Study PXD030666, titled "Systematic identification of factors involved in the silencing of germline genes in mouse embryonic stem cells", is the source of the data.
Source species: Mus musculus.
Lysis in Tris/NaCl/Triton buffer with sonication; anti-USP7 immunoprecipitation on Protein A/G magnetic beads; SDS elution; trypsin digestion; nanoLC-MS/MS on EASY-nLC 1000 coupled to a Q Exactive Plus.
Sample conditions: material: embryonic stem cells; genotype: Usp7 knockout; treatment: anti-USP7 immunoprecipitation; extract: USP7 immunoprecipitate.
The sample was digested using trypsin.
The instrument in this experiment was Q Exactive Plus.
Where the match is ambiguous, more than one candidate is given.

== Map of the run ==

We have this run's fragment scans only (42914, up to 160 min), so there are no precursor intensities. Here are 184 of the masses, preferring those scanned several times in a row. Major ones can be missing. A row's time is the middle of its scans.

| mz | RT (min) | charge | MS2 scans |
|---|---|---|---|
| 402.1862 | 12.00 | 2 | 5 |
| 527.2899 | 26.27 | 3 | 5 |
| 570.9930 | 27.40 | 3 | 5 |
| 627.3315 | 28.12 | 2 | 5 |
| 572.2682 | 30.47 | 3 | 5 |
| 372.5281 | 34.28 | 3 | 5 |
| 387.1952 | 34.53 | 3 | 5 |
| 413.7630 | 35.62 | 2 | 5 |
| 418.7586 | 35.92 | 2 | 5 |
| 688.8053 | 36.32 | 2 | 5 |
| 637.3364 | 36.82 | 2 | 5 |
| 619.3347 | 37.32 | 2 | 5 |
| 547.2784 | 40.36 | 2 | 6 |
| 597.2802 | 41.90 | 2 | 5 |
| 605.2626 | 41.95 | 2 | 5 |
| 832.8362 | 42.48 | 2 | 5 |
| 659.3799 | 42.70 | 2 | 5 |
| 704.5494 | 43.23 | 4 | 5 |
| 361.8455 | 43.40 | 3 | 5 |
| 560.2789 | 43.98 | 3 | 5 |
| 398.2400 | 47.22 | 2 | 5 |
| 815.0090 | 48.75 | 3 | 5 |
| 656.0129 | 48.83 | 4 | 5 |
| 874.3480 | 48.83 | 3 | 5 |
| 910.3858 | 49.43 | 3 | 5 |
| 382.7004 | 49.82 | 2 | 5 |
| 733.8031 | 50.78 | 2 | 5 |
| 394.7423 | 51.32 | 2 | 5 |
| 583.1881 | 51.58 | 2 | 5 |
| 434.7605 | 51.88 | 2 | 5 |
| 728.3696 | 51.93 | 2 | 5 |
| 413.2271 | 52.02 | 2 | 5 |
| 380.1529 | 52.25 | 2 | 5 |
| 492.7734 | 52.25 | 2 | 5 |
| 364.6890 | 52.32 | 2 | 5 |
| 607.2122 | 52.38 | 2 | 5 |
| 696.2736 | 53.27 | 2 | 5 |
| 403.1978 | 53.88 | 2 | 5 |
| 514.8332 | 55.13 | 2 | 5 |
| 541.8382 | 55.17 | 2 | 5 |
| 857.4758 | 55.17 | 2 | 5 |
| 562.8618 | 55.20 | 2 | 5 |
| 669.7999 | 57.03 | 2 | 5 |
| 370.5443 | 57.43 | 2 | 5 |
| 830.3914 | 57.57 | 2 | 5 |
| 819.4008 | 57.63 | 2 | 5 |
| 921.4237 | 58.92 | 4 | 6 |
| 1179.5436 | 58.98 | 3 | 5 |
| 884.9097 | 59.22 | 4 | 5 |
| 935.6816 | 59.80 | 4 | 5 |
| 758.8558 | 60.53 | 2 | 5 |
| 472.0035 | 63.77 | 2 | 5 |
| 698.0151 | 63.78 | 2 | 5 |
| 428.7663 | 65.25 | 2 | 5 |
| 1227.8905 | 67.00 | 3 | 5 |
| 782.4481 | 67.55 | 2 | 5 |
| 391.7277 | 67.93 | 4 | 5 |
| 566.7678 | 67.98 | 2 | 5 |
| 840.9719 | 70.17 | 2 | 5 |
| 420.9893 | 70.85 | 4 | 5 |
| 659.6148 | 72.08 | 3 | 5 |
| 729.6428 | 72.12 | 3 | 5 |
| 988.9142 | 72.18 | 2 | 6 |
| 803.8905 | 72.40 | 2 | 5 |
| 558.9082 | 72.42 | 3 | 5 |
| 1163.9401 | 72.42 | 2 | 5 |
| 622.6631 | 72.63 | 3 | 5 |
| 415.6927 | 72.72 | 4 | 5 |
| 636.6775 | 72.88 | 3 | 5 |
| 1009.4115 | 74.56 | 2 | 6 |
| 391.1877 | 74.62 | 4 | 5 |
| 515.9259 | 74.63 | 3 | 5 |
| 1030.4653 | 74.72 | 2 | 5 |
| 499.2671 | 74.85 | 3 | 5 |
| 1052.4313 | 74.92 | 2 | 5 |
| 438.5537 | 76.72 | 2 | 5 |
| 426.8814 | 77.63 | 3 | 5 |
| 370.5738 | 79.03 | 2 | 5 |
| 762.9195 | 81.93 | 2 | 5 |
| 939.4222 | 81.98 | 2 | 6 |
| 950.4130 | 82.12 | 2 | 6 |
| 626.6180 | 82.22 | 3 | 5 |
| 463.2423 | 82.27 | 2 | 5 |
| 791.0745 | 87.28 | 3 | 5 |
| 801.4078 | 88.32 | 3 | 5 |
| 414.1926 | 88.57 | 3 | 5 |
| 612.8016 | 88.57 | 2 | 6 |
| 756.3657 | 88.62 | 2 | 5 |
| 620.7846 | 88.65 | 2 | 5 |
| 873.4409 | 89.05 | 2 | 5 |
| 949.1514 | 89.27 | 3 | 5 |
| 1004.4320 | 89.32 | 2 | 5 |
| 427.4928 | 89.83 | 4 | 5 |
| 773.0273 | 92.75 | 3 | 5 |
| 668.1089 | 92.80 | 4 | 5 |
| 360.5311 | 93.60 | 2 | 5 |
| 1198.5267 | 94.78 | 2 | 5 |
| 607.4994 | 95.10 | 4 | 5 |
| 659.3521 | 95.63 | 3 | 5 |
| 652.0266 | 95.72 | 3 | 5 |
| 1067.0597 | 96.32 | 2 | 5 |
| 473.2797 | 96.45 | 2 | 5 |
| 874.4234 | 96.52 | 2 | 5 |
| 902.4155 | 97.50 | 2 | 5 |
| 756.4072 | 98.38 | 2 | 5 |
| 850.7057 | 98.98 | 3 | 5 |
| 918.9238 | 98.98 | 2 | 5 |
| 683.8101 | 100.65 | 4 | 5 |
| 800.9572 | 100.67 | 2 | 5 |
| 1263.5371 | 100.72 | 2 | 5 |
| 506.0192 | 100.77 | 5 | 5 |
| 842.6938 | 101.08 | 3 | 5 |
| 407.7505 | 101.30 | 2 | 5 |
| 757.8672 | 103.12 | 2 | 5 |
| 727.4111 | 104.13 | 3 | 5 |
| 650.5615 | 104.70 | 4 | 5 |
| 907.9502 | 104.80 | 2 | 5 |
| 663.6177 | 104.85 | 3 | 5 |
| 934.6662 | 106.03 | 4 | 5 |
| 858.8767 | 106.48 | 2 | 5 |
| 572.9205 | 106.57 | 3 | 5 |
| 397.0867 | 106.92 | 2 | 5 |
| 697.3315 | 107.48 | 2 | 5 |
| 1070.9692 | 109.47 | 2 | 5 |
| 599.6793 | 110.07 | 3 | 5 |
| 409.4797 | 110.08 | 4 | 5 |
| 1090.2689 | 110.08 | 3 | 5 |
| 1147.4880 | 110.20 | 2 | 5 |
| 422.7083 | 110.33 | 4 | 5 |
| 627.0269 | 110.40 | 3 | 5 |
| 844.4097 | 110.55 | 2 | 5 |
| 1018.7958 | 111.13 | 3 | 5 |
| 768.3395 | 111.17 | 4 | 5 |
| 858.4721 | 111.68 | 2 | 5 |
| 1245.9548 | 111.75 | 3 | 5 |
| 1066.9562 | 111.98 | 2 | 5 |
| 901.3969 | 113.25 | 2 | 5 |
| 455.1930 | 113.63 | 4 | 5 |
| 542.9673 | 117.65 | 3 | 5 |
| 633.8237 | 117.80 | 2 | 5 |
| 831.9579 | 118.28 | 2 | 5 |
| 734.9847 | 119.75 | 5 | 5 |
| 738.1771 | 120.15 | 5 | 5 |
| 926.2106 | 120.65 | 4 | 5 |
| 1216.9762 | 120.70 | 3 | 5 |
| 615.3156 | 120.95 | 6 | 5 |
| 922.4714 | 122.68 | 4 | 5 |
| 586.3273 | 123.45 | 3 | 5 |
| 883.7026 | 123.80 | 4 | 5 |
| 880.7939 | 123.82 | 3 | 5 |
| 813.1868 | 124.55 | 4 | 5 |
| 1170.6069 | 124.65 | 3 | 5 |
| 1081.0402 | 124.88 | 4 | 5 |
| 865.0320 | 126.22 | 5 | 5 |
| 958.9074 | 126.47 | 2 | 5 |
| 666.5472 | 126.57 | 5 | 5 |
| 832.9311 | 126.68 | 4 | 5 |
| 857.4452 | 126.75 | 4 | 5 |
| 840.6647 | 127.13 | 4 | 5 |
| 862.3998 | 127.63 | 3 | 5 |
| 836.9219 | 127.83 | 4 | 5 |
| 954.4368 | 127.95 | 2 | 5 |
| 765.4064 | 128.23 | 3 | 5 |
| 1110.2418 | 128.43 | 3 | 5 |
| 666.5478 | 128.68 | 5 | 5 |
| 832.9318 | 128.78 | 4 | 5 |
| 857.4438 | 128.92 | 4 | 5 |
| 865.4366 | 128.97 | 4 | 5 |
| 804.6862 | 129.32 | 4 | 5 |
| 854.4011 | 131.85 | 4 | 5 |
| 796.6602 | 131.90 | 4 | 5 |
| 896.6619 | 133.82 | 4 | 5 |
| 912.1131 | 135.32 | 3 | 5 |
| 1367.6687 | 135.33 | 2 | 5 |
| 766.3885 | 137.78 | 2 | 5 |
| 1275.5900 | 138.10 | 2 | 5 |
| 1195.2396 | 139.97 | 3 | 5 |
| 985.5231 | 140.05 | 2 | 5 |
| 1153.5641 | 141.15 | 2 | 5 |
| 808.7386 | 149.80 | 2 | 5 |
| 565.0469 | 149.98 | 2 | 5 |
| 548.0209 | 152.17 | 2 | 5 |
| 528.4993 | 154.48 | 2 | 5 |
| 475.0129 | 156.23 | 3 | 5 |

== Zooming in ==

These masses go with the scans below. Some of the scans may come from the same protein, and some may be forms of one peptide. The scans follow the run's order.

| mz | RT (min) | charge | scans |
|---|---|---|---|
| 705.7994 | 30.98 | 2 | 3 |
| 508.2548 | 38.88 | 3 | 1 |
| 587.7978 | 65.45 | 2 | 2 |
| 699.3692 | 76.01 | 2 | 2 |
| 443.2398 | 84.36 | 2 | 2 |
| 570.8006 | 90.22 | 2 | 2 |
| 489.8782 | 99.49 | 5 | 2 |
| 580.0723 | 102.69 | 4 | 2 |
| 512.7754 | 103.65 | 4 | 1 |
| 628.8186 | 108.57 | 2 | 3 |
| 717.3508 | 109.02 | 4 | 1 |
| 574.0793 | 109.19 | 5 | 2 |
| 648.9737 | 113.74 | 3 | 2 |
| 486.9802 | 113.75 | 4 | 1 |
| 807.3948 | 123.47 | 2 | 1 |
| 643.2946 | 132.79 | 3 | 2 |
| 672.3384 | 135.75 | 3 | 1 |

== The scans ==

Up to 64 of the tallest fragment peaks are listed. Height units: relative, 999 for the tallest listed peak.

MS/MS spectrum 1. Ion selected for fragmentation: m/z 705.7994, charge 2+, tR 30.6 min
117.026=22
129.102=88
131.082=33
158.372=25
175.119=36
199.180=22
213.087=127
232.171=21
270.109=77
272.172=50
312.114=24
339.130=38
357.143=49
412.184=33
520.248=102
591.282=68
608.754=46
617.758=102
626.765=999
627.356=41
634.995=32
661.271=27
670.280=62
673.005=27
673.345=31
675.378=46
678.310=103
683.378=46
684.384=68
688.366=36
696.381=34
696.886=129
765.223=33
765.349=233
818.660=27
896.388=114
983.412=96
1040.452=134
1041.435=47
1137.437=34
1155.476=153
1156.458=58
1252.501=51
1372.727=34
Peak annotations: y13 2+ 626.77, y8 765.35, y12 1155.48, y11 1040.45, int PN[Deamidated] 213.09, y9 896.39, y7 678.31, y13-H2O 2+ 617.76, y5 520.25, y10 983.41, int PN[Deamidated]G 270.11, y6 591.28, y14 2+ 670.28, y1 175.12, a2 131.08, y14-H2O 2+ 661.27
Peptide call: ASPN[Deamidated]GSMSSAGNSSR, firm, 98%

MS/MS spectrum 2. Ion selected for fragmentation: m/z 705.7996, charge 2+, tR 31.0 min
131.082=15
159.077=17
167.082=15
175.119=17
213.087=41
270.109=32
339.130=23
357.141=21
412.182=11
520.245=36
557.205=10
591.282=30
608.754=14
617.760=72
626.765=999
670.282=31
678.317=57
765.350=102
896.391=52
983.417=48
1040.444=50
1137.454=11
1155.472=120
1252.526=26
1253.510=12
Same precursor as scan 1 and at about the same time. Recurring here: that scan's y7, y8, y9, y10, y11, y12, y13 2+ and y14 2+.
Peak annotations: y13 2+ 626.77, y12 1155.47, y8 765.35, y13-H2O 2+ 617.76, y7 678.32, y9 896.39, y11 1040.44, y10 983.42, int PN[Deamidated] 213.09, y5 520.25, int PN[Deamidated]G 270.11, y14 2+ 670.28, y6 591.28, y13 1252.53, int SPN[Deamidated]G 357.14, y1 175.12, b2 159.08, a2 131.08, y12-H2O 1137.45
Peptide call: ASPN[Deamidated]GSMSSAGNSSR, firm, 99%

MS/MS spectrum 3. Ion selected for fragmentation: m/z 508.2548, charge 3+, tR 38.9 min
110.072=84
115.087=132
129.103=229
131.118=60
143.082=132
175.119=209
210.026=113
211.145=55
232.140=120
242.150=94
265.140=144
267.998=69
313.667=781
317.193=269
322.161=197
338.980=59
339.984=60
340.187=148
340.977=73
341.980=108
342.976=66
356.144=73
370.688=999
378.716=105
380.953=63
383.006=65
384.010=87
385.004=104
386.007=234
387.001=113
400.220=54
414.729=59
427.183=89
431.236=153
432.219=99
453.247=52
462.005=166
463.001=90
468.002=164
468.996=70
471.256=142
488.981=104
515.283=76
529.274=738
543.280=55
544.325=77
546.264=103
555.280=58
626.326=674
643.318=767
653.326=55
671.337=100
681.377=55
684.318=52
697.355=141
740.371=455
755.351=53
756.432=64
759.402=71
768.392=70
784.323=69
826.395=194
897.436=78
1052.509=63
Peak annotations: y6 2+ 313.67, y5 529.27, y6 626.33, y3 317.19, y1 175.12, b8 826.40, y5 2+ 265.14, b5 471.26, b7 697.36, b2 143.08, a2 115.09, y4 432.22, int APEE 427.18, b9 897.44, int PEE 356.14, y10 1052.51, b4 400.22, b5-H2O 453.25
Peptide call: AAEKAPEEAPPDAAR, firm, 99%

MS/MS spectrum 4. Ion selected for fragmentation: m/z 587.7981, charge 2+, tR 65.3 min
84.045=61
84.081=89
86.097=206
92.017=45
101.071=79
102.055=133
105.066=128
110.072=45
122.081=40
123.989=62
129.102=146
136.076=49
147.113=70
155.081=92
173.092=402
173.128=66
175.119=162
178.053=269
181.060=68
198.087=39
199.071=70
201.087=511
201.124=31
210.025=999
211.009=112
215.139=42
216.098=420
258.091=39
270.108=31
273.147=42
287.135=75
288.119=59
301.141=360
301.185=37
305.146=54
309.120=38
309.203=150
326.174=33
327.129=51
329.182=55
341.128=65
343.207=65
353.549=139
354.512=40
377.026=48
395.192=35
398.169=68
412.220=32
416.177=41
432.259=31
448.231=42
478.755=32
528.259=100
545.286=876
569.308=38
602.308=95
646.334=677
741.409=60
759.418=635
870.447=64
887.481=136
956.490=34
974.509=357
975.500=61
Peak annotations: y4 545.29, y5 646.33, y6 759.42, b2 201.09, int SQ 216.10, a2 173.09, y8 974.51, immonium L/I 86.10, y1 175.12, y7 887.48, immonium E 102.06, y4-NH3 528.26, immonium Q 101.07, b4-H2O 398.17, y7-NH3 870.45, immonium E-H2O 84.05, y6-H2O 741.41, b3 288.12, int SQL 329.18, int LT 215.14, y3 448.23, b4 416.18, int PC[Carbamidomethyl] 258.09, int SQ-H2O 198.09, y8-H2O 956.49, y8-H2O 2+ 478.76, b3-H2O 270.11
Peptide call: AESQLTPC[Carbamidomethyl]IR, firm, 99%

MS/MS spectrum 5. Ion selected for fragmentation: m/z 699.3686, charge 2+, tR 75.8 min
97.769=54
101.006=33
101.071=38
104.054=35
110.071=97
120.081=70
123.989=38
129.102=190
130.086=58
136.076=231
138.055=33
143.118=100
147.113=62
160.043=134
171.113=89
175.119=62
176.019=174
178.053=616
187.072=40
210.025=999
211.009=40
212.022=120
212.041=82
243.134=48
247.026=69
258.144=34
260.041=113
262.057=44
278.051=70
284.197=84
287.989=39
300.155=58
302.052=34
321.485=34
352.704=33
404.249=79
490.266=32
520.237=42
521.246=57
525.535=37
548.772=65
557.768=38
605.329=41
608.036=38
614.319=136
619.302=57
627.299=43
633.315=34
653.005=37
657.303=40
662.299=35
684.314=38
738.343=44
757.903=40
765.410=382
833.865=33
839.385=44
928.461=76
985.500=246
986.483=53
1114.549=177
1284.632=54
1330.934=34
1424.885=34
Peak annotations: y6 765.41, y8 985.50, immonium Y 136.08, y1-H2O 129.10, y9 1114.55, y10 2+ 614.32, a2 143.12, b2 171.11, b3 284.20, y3 404.25, y7 928.46, y9-H2O 2+ 548.77, y1 147.11, y1-NH3 130.09, int GIE 300.16, y11 1284.63, a6 605.33, y9 2+ 557.77, b6 633.32, y2-H2O 258.14, int PTYK 490.27
Peptide call: LGIEGYPTYKEK, firm, 99%

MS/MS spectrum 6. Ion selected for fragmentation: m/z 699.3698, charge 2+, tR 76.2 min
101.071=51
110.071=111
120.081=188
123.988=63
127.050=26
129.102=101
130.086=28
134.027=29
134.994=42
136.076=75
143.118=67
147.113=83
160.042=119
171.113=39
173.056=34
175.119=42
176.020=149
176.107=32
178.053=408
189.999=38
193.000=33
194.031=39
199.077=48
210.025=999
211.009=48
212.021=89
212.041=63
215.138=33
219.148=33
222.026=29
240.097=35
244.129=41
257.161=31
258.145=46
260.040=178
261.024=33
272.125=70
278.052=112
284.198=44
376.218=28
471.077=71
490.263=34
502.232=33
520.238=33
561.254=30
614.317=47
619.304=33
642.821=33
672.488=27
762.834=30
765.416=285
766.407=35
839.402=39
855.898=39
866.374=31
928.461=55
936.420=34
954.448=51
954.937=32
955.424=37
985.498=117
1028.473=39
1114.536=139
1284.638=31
Same precursor as scan 5 and at about the same time. Shared peaks include scan 5's b3, y1, y6, y7, y8, y9, y10 2+ and y11.
Peak annotations: y6 765.42, y9 1114.54, y8 985.50, y1-H2O 129.10, y1 147.11, immonium Y 136.08, a2 143.12, y7 928.46, y10 2+ 614.32, y2-H2O 258.15, b3 284.20, b2 171.11, int PTYK 490.26, int PTYKE 619.30, y11 2+ 642.82, y11 1284.64, y1-NH3 130.09
Peptide call: LGIEGYPTYKEK, firm, 99%

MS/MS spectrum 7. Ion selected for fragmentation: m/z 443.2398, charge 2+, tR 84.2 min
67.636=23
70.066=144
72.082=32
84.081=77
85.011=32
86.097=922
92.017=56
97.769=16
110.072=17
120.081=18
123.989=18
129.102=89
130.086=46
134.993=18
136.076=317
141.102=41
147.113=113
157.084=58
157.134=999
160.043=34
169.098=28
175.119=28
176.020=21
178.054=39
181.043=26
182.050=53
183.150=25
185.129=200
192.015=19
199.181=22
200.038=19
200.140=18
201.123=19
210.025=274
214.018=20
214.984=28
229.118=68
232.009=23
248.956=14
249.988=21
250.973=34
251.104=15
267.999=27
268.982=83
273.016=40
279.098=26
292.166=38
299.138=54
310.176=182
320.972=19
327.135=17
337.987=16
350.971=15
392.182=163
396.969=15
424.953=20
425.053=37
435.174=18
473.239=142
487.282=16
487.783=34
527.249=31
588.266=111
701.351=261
Peak annotations: a2 157.13, immonium L/I 86.10, immonium Y 136.08, y5 701.35, b2 185.13, y2 310.18, int LDY 392.18, y3 473.24, y1 147.11, y4 588.27, y1-H2O 129.10, immonium K-NH3 84.08, int LD 229.12, int YY-CO 299.14, y1-NH3 130.09, y2-H2O 292.17, int DY 279.10, int LD-CO 201.12, int YY 327.14, int DY-CO 251.10
Peptide call: AILDYYK, firm, 99%

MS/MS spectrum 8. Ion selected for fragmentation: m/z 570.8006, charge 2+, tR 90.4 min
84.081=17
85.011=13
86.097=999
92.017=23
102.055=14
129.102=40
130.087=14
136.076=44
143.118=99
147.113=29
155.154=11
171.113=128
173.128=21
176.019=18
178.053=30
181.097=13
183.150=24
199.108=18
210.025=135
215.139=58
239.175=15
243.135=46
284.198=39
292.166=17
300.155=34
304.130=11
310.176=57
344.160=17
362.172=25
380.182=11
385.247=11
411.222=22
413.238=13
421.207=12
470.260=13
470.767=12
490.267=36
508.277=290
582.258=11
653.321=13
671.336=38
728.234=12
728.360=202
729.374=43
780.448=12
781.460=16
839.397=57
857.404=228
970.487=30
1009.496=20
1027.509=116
Compared with scan 5, the neutral mass is about 257.14 Da lighter. The peaks in common include scan 5's b2, b3 and y1. Moved by the same mass: scan 5's y6 to 508.28 (y4 here), y7 to 671.34 (y5 here), y8 to 728.36 (y6 here), y9 to 857.40 (y7 here), y11 to 1027.51 (y9 here).
Peak annotations: immonium L/I 86.10, y4 508.28, y7 857.40, y6 728.36, b2 171.11, y9 1027.51, a2 143.12, int IE-CO 215.14, y7-H2O 839.40, y2 310.18, int IE 243.14, immonium Y 136.08, y1-H2O 129.10, b3 284.20, y5 671.34, y4-H2O 490.27, int GIE 300.16, y8 970.49, y1 147.11, int YPT 362.17, y3 411.22, y9-H2O 1009.50, int PT 199.11, y2-H2O 292.17, immonium K-NH3 84.08, int YPT-H2O 344.16, immonium E 102.06, y1-NH3 130.09, b5 470.26, b4 413.24, int PT-H2O 181.10, a4 385.25
Peptide call: LGIEGYPTYK, firm, 99%

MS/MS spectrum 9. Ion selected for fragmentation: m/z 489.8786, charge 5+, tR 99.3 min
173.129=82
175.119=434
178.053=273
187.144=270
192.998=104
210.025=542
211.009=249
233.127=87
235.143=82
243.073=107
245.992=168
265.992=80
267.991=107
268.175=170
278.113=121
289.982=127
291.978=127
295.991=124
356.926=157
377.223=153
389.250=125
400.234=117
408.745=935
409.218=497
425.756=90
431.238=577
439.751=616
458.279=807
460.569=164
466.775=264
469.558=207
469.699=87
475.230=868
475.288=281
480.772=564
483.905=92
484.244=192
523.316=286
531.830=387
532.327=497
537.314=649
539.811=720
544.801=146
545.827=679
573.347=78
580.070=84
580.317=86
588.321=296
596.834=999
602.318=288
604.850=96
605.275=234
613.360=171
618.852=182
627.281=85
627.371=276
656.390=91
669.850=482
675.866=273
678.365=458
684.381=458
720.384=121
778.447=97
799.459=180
Peak annotations: y9 2+ 596.83, y6 2+ 408.75, y7 2+ 458.28, y8 2+ 539.81, b10 2+ 545.83, b10-NH3 2+ 537.31, b8 2+ 439.75, b8-NH3 2+ 431.24, b9-NH3 2+ 480.77, y4 532.33, y10-NH3 2+ 669.85, y10 2+ 678.37, b12 2+ 684.38, y1 175.12, y9-NH3 2+ 588.32, int PEVIY 602.32, b12-NH3 2+ 675.87, b11-NH3 2+ 618.85, y6-NH3 799.46, b2-NH3 268.18, int YN 278.11, y6-NH3 2+ 400.23
Peptide call: KRPGGRPEVIYNYVQRPFIR, good, 90%

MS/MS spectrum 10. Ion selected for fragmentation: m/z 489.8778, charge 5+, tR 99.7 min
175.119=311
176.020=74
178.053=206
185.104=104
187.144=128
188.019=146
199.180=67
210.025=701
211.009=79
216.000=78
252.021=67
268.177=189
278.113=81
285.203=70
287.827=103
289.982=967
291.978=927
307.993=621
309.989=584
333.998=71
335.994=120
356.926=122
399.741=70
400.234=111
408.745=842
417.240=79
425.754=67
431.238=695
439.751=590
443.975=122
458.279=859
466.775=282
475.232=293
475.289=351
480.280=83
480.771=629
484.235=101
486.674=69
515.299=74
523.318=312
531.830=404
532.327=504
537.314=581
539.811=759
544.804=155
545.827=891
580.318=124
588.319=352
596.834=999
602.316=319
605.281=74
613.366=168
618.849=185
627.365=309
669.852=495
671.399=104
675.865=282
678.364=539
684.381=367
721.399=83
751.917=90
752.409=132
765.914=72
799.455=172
The same precursor as scan 9 and at about the same time. The peaks in common include scan 9's b12 2+, y1, y4, y6 2+, y7 2+, y8 2+, y9 2+ and y10 2+.
Peak annotations: y9 2+ 596.83, b10 2+ 545.83, y7 2+ 458.28, y6 2+ 408.75, y8 2+ 539.81, b8-NH3 2+ 431.24, b9-NH3 2+ 480.77, b8 2+ 439.75, b10-NH3 2+ 537.31, y10 2+ 678.36, y4 532.33, y10-NH3 2+ 669.85, b12 2+ 684.38, y9-NH3 2+ 588.32, int PEVIY 602.32, y1 175.12, b11 2+ 627.37, b12-NH3 2+ 675.87, b2-NH3 268.18, b11-NH3 2+ 618.85, y6-NH3 799.46, y6-NH3 2+ 400.23, y5-NH3 671.40, b9-H2O 2+ 480.28, int YN 278.11, y4-NH3 515.30, b13 2+ 765.91, b2 285.20
Peptide call: KRPGGRPEVIYNYVQRPFIR, good, 90%

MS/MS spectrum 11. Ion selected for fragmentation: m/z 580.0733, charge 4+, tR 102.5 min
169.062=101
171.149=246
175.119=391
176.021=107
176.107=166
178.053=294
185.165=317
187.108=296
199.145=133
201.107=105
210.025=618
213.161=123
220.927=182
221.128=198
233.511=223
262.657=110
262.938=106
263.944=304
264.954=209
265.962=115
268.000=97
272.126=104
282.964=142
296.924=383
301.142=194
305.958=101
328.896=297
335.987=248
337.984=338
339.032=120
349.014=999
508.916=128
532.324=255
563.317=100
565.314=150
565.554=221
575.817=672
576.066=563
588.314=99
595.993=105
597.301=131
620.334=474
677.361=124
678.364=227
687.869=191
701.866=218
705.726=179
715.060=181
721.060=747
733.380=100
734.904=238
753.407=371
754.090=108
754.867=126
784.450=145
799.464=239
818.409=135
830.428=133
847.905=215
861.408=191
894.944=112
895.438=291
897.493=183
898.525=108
Against scan 10, this peptide measures about 128.09 Da lighter. Shared peaks include scan 10's y1, y4 and y10 2+. Shifted by that mass, divided by the ion's charge: scan 10's b11 2+ to 563.32 (b10 2+ here), b12 2+ to 620.33 (b11 2+ here), b13 2+ to 701.87 (b12 2+ here).
Peak annotations: y18 3+ 721.06, parent-NH3 4+ 575.82, parent-NH3 4+ iso1 576.07, b11 2+ 620.33, y1 175.12, y4 532.32, y6-NH3 799.46, y11 2+ 734.90, y10 2+ 678.36, b12 2+ 701.87, y14 2+ 897.49, b18 3+ 715.06, y12 2+ 784.45, b17 3+ 677.36, b5 2+ 262.66, y7-NH3 898.53, b15 3+ 595.99, b7-NH3 733.38, b10 2+ 563.32, y9-NH3 2+ 588.31
Peptide call: RPGGRPEVIYNYVQRPFIR, firm, 99%

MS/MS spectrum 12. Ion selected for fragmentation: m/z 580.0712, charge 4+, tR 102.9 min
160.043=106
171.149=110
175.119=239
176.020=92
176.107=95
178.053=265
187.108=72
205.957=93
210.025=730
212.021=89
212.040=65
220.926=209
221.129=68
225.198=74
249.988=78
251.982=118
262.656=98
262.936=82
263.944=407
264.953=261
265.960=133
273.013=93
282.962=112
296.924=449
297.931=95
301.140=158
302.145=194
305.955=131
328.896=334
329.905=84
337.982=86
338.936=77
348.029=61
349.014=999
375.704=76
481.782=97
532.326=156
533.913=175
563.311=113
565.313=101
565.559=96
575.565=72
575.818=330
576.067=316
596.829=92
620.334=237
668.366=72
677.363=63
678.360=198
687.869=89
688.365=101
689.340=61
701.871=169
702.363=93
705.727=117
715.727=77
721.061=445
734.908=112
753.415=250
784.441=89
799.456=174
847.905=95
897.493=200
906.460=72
Same precursor as scan 11 and at about the same time. Recurring here: scan 11's b17 3+, y1, y4, y10 2+, y11 2+, y12 2+, y14 2+ and y18 3+.
Peak annotations: y18 3+ 721.06, parent-NH3 4+ 575.82, parent-NH3 4+ iso1 576.07, y1 175.12, b11 2+ 620.33, y14 2+ 897.49, y10 2+ 678.36, y6-NH3 799.46, b12 2+ 701.87, y4 532.33, b10 2+ 563.31, y11 2+ 734.91, b5 2+ 262.66, b9 2+ 481.78, y9 2+ 596.83, y12 2+ 784.44, b7 2+ 375.70, parent-H2O 4+ 575.57, b17 3+ 677.36
Peptide call: RPGGRPEVIYNYVQRPFIR, firm, 99%

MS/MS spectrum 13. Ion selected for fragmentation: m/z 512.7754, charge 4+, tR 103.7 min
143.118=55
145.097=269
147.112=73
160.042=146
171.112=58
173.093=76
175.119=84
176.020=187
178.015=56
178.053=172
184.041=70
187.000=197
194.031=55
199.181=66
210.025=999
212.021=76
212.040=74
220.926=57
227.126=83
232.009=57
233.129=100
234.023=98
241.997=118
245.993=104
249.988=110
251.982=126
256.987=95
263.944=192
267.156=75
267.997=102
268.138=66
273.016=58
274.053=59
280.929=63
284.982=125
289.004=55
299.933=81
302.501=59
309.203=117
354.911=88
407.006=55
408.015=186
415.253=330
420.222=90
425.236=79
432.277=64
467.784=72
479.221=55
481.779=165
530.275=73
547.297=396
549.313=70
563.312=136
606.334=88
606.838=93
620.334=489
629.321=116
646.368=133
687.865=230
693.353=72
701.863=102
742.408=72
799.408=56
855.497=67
Compared with scan 12, the neutral mass is about 269.18 Da lighter. Recurring here: scan 12's b9 2+, b10 2+, b11 2+ and b12 2+.
Peak annotations: b11 2+ 620.33, y4 547.30, b9 2+ 481.78, b10 2+ 563.31, y5 646.37, b12 2+ 701.86, b8 2+ 425.24, y4-NH3 530.28, b12-NH3 2+ 693.35
Peptide call: RPGGRPEVIYNYVQRPF, good, 90%

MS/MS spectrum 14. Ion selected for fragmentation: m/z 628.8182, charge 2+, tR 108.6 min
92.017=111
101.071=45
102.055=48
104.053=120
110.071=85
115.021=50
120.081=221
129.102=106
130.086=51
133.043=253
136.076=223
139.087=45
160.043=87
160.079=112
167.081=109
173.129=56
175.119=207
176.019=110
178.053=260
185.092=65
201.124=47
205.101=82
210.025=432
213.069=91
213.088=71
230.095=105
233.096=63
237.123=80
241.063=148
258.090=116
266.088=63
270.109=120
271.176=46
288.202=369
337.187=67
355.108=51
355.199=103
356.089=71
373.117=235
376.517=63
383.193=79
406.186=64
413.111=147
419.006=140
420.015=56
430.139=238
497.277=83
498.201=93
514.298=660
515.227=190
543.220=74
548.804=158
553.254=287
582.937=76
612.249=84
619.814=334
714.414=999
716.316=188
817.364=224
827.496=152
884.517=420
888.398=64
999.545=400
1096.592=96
Peak annotations: y6 714.41, y4 514.30, y8 884.52, y9 999.55, y2 288.20, parent-H2O 2+ 619.81, a1 133.04, b4 430.14, b3 373.12, y1 175.12, a5 515.23, y10 2+ 548.80, y7 827.50, int PDG 270.11, b2 258.09, a2 230.10, y10 1096.59, b6-H2O 612.25, int PDGI 383.19, b5 543.22, int PD 213.09, int PD-CO 185.09, int IS-CO 173.13, b3-H2O 355.11, immonium E 102.06, int IS 201.12, y2-NH3 271.18
Peptide call: C[Carbamidomethyl]PDGISIPELR, firm, 99%

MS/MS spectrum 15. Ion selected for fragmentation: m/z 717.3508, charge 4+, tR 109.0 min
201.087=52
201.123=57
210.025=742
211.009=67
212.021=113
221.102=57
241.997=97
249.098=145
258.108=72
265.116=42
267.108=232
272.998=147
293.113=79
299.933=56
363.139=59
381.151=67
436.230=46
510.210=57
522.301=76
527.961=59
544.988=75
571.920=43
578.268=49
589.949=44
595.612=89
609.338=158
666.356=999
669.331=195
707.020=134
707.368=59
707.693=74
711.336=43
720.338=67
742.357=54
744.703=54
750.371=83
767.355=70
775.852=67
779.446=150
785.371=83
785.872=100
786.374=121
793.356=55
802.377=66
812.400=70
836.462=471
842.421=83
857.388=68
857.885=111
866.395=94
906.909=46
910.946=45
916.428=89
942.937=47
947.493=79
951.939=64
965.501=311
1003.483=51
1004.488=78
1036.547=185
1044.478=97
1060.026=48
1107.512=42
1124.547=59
Peak annotations: y6 666.36, y8 836.46, y9 965.50, b2 267.11, y10 1036.55, y5 609.34, y7 779.45, b2-H2O 249.10, b14-NH3 2+ 857.89, b18 2+ 1044.48, b14 2+ 866.40, b6 785.37, int EY 293.11, y9-H2O 947.49, y4 522.30, int AEG 258.11, b6-H2O 767.36, b14-H2O 2+ 857.39, b3 381.15, b12 2+ 720.34, b3-H2O 363.14, int TV 201.12, b4-H2O 510.21, b13-NH3 2+ 793.36, int AE 201.09, b16-NH3 2+ 942.94, b15-H2O 2+ 906.91, b12-H2O 2+ 711.34, b9-H2O 1107.51
Peptide call: EHNFTRPNEKGEYEVAEGIGSTVFR, firm, 99%

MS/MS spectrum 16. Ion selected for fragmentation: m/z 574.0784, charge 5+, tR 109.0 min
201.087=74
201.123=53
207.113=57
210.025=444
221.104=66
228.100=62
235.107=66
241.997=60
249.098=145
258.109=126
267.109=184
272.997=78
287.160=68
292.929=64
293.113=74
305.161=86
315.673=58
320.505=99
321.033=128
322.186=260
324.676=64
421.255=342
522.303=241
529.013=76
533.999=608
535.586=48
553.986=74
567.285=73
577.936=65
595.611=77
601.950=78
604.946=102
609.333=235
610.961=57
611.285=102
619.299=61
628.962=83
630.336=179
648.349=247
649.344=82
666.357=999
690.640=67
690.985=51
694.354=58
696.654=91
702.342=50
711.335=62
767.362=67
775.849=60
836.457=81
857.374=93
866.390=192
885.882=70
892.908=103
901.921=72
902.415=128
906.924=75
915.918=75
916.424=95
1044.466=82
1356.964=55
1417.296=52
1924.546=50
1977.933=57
The same neutral mass as scan 15, in a different charge state and at about the same time. Shared peaks include scan 15's b2, b14 2+, b18 2+, y4, y5, y6 and y8.
Peak annotations: y6 666.36, y3 421.26, y2 322.19, y6-H2O 648.35, y4 522.30, y5 609.33, b14 2+ 866.39, b2 267.11, b2-H2O 249.10, int AEG 258.11, b15 2+ iso1 916.42, b14-H2O 2+ 857.37, b18 3+ 696.65, y2-NH3 305.16, b18 2+ 1044.47, y8 836.46, b15 2+ 915.92, b15-H2O 2+ 906.92, int AE 201.09, int EY 293.11, b6-H2O 767.36, b14 3+ 577.94, y6-H2O 2+ 324.68, b12-H2O 2+ 711.34, b15 3+ 610.96, int TV 201.12
Peptide call: EHNFTRPNEKGEYEVAEGIGSTVFR, good, 90%

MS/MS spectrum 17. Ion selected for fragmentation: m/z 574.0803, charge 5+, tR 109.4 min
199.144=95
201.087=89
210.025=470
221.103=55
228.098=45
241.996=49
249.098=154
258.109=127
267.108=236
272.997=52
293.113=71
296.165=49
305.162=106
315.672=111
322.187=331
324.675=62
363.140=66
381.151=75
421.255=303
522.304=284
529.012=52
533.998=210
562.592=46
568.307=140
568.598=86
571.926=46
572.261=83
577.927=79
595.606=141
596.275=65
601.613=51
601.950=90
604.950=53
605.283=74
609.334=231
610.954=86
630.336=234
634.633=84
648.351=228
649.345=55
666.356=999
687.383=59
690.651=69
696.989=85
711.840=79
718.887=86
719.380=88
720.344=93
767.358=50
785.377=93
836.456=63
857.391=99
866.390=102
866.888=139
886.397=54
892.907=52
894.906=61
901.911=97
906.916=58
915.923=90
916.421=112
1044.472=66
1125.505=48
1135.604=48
Same neutral mass as scan 15, at another charge and at about the same time. Recurring here: that scan's b3, b6, b14 2+, b18 2+, y4, y5, y6 and y8.
Peak annotations: y6 666.36, y2 322.19, y3 421.26, y4 522.30, b2 267.11, y5 609.33, y6-H2O 648.35, b2-H2O 249.10, y11 2+ 568.31, b14 2+ iso1 866.89, int AEG 258.11, b15 2+ iso1 916.42, y2-NH3 305.16, b14 2+ 866.39, b14-H2O 2+ 857.39, b6 785.38, b15 2+ 915.92, int AE 201.09, b15 3+ 610.95, b16 3+ 634.63, b14 3+ 577.93, b3 381.15, int EY 293.11, b3-H2O 363.14, b18 2+ 1044.47, y8 836.46, y6-H2O 2+ 324.68, b15-H2O 2+ 906.92, b6-H2O 767.36, y5-H2O 2+ 296.17, b9 1125.51, y11 1135.60
Peptide call: EHNFTRPNEKGEYEVAEGIGSTVFR, firm, 99%

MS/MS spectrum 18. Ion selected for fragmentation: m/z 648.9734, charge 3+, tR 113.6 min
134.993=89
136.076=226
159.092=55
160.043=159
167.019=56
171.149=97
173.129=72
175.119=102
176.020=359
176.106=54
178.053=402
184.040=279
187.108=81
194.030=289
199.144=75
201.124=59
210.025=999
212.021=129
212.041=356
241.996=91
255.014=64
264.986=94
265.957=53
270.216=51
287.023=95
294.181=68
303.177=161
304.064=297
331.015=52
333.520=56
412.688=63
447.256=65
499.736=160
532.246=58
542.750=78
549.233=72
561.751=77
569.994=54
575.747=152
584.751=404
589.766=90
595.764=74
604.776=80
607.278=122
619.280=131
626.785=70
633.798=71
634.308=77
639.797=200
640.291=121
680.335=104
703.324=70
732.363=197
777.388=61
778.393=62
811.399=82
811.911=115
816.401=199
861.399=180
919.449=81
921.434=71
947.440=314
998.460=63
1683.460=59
Peak annotations: b8 947.44, b7 816.40, y7 732.36, y8 861.40, y3 303.18, y9 2+ 499.74, y6 619.28, b10 2+ 607.28, y1 175.12, a8 919.45, b9 2+ 542.75, b6 703.32, y9 998.46, y5 532.25
Peptide call: C[Carbamidomethyl]RDLSALMHELSNDGAR, firm, 99%

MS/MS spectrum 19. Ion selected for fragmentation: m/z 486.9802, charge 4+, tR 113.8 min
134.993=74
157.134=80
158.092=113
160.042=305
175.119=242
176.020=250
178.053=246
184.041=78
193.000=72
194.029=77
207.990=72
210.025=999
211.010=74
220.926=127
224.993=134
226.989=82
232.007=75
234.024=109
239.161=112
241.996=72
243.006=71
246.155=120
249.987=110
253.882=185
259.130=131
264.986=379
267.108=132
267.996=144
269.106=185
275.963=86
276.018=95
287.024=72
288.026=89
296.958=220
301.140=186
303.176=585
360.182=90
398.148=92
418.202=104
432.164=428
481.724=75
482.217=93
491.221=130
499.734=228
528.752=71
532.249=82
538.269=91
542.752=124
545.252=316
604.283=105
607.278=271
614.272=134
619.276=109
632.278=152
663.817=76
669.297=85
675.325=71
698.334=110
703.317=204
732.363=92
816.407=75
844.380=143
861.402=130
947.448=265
Same neutral mass as scan 18, in a different charge state and at about the same time. Shared peaks include scan 18's b10 2+, y1, y3, y5, y6, y7, y8 and y9 2+.
Peak annotations: y3 303.18, b3 432.16, b4 545.25, b10 2+ 607.28, b8 947.45, y1 175.12, y9 2+ 499.73, b6 703.32, y6-H2O 2+ 301.14, int MH 269.11, b5 632.28, y8-NH3 844.38, b5-H2O 614.27, int HE 267.11, y8 861.40, y9-NH3 2+ 491.22, b9 2+ 542.75, y2 246.16, y1-NH3 158.09, b12-H2O 2+ 698.33, y6 619.28, a5 604.28, y4 418.20, y7 732.36, int MHE 398.15, y5 532.25, b11 2+ 663.82, b7 816.41, a6 675.33
Peptide call: C[Carbamidomethyl]RDLSALMHELSNDGAR, firm, 99%

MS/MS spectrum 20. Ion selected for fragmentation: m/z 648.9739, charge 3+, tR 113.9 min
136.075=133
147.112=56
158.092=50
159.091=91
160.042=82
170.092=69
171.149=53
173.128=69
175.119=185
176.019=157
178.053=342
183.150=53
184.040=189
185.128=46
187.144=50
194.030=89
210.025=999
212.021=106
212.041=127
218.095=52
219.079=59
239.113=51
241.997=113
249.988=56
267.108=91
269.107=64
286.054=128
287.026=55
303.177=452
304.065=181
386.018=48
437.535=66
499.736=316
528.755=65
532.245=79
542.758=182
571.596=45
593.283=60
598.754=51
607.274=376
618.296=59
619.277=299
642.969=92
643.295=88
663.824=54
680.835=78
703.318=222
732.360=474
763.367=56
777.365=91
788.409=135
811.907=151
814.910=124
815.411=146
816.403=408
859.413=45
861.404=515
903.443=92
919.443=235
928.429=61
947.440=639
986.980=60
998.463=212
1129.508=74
The same precursor as scan 18 and at about the same time. Recurring here: that scan's y1, y3, y5, y6, y7, y8, y9 and y9 2+.
Peak annotations: b8 947.44, y8 861.40, y7 732.36, y3 303.18, b7 816.40, b10 2+ 607.27, y9 2+ 499.74, y6 619.28, a8 919.44, b6 703.32, y9 998.46, y1 175.12, b9 2+ 542.76, a7 788.41, parent-H2O 3+ 642.97, int HE 267.11, parent-NH3 3+ 643.30, y5 532.25, y10 1129.51, int MH 269.11, b11 2+ 663.82, b10-NH3 2+ 598.75, int HE-CO 239.11, y1-NH3 158.09, int AL 185.13
Peptide call: C[Carbamidomethyl]RDLSALMHELSNDGAR, firm, 99%

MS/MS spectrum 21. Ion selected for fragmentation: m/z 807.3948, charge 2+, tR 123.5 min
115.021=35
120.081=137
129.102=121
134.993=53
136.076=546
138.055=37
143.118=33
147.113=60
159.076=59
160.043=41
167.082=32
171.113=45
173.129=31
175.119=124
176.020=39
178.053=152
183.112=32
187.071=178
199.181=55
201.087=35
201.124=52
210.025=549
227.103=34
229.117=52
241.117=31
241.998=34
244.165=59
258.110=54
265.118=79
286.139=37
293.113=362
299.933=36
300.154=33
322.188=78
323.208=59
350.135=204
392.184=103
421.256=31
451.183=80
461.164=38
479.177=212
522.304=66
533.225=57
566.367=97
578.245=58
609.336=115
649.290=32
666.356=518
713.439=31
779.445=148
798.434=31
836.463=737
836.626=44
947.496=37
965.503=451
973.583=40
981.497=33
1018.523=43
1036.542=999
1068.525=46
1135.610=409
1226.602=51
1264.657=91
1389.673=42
Against scan 16, the neutral mass is about 1252.58 Da lighter. Shared peaks include scan 16's y2, y3, y4, y5, y6 and y8.
Peak annotations: y10 1036.54, y8 836.46, immonium Y 136.08, y6 666.36, y9 965.50, y11 1135.61, int EY 293.11, b4 479.18, b3 350.14, b2 187.07, y7 779.45, immonium F 120.08, y1 175.12, y5 609.34, int YEV 392.18, y12 1264.66, a4 451.18, int EY-CO 265.12, y2 322.19, y4 522.30, a2 159.08, b5 578.25, int AEG 258.11, int EV 229.12, int TV 201.12, int VA 171.11, y10-H2O 1018.52, b4-H2O 461.16, y9-H2O 947.50, int AE 201.09, int EVA 300.15, int VA-CO 143.12, int TV-H2O 183.11, int TV-CO 173.13, y3 421.26
Peptide call: GEYEVAEGIGSTVFR, firm, 99%

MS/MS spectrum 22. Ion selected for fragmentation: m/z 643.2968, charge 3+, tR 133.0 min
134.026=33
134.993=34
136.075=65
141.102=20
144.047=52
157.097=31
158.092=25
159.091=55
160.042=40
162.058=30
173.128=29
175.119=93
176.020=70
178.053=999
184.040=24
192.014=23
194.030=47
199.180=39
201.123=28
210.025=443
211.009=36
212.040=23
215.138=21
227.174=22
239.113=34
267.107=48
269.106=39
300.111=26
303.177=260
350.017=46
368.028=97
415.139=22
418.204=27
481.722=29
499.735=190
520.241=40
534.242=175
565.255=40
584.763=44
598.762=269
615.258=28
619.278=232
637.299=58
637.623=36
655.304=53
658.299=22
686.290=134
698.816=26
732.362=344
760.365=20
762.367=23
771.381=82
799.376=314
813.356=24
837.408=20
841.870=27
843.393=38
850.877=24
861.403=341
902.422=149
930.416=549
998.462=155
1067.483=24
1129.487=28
Relative to scan 19, the neutral mass is about 17.02 Da lighter. Recurring here: that scan's y1, y3, y4, y6, y7, y8 and y9 2+. Moved by the same mass: scan 19's b3 to 415.14, b5 to 615.26, b6 to 686.29, b7 to 799.38, b8 to 930.42.
Peak annotations: b8 930.42, y7 732.36, y8 861.40, b7 799.38, b10 2+ 598.76, y3 303.18, y6 619.28, y9 2+ 499.74, b9 2+ 534.24, y9 998.46, a8 902.42, b6 686.29, y1 175.12, a7 771.38, b11 2+ 655.30, int HE 267.11, y10 2+ 565.26, int MH 269.11, y8-H2O 843.39, parent-NH3 3+ 637.62, int HE-CO 239.11, int LS-CO 173.13, int LS 201.12, b5 615.26, b15 2+ 841.87, y4 418.20, b2 300.11, b12 2+ 698.82, y1-NH3 158.09, b9 1067.48, b14 2+ 813.36, b3 415.14, a6 658.30
Peptide call: C[Pyro-carbamidomethyl]RDLSALMHELSNDGAR, fair, 75%; alternatively anything else, speculative, 25%

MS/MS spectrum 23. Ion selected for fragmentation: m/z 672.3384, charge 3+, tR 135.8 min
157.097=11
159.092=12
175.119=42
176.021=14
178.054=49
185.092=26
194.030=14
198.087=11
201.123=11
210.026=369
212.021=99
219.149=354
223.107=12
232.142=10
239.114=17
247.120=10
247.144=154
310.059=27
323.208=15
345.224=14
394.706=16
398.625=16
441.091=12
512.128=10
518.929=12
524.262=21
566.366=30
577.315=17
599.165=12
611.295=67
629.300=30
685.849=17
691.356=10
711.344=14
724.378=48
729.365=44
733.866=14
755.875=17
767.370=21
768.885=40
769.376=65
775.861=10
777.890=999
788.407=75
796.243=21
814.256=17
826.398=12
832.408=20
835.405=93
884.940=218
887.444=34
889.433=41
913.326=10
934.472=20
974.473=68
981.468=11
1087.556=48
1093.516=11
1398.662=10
Peak annotations: nothing assigned
Peptide call: not identified

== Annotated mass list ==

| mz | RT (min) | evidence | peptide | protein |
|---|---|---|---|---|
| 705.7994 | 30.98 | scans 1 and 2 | ASPN[Deamidated]GSMSSAGNSSR | Btbd10 |
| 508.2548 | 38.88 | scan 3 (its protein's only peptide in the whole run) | AAEKAPEEAPPDAAR | Lin28a (rests on one peptide) |
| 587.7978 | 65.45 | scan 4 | AESQLTPC[Carbamidomethyl]IR | Btbd10 |
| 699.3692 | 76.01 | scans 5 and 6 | LGIEGYPTYKEK | Btbd10 |
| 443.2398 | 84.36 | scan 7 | AILDYYK | Btbd10 |
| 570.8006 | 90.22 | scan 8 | LGIEGYPTYK | Btbd10 |
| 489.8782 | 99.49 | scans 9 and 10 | KRPGGRPEVIYNYVQRPFIR | Btbd10 |
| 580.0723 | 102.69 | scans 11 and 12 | RPGGRPEVIYNYVQRPFIR | Btbd10 |
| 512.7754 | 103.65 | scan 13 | RPGGRPEVIYNYVQRPF | Btbd10 |
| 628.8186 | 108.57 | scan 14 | C[Carbamidomethyl]PDGISIPELR | Btbd10 |
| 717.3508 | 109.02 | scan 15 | EHNFTRPNEKGEYEVAEGIGSTVFR | Btbd10 |
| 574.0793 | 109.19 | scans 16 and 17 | EHNFTRPNEKGEYEVAEGIGSTVFR | Btbd10 |
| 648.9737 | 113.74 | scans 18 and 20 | C[Carbamidomethyl]RDLSALMHELSNDGAR | Btbd10 |
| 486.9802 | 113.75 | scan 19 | C[Carbamidomethyl]RDLSALMHELSNDGAR | Btbd10 |
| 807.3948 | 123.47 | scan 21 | GEYEVAEGIGSTVFR | Btbd10 |
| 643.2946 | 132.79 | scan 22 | C[Pyro-carbamidomethyl]RDLSALMHELSNDGAR (uncertain) | Btbd10, if the peptide is right |
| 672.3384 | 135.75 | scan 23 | unknown | - |

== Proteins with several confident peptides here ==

- Scans 1, 2, 4, 5, 6, 7, 8, 9, 10, 11, 12, 13, 14, 15, 16, 17, 18, 19, 20 and 21: 12 peptides of BTB/POZ domain-containing protein 10 (Btbd10, Q80X66). These scans cover residues 79-88, 118-132, 202-233, 239-249, 266-282, 369-380 and 383-402 of its 475 residues. Scan 22 may belong here too.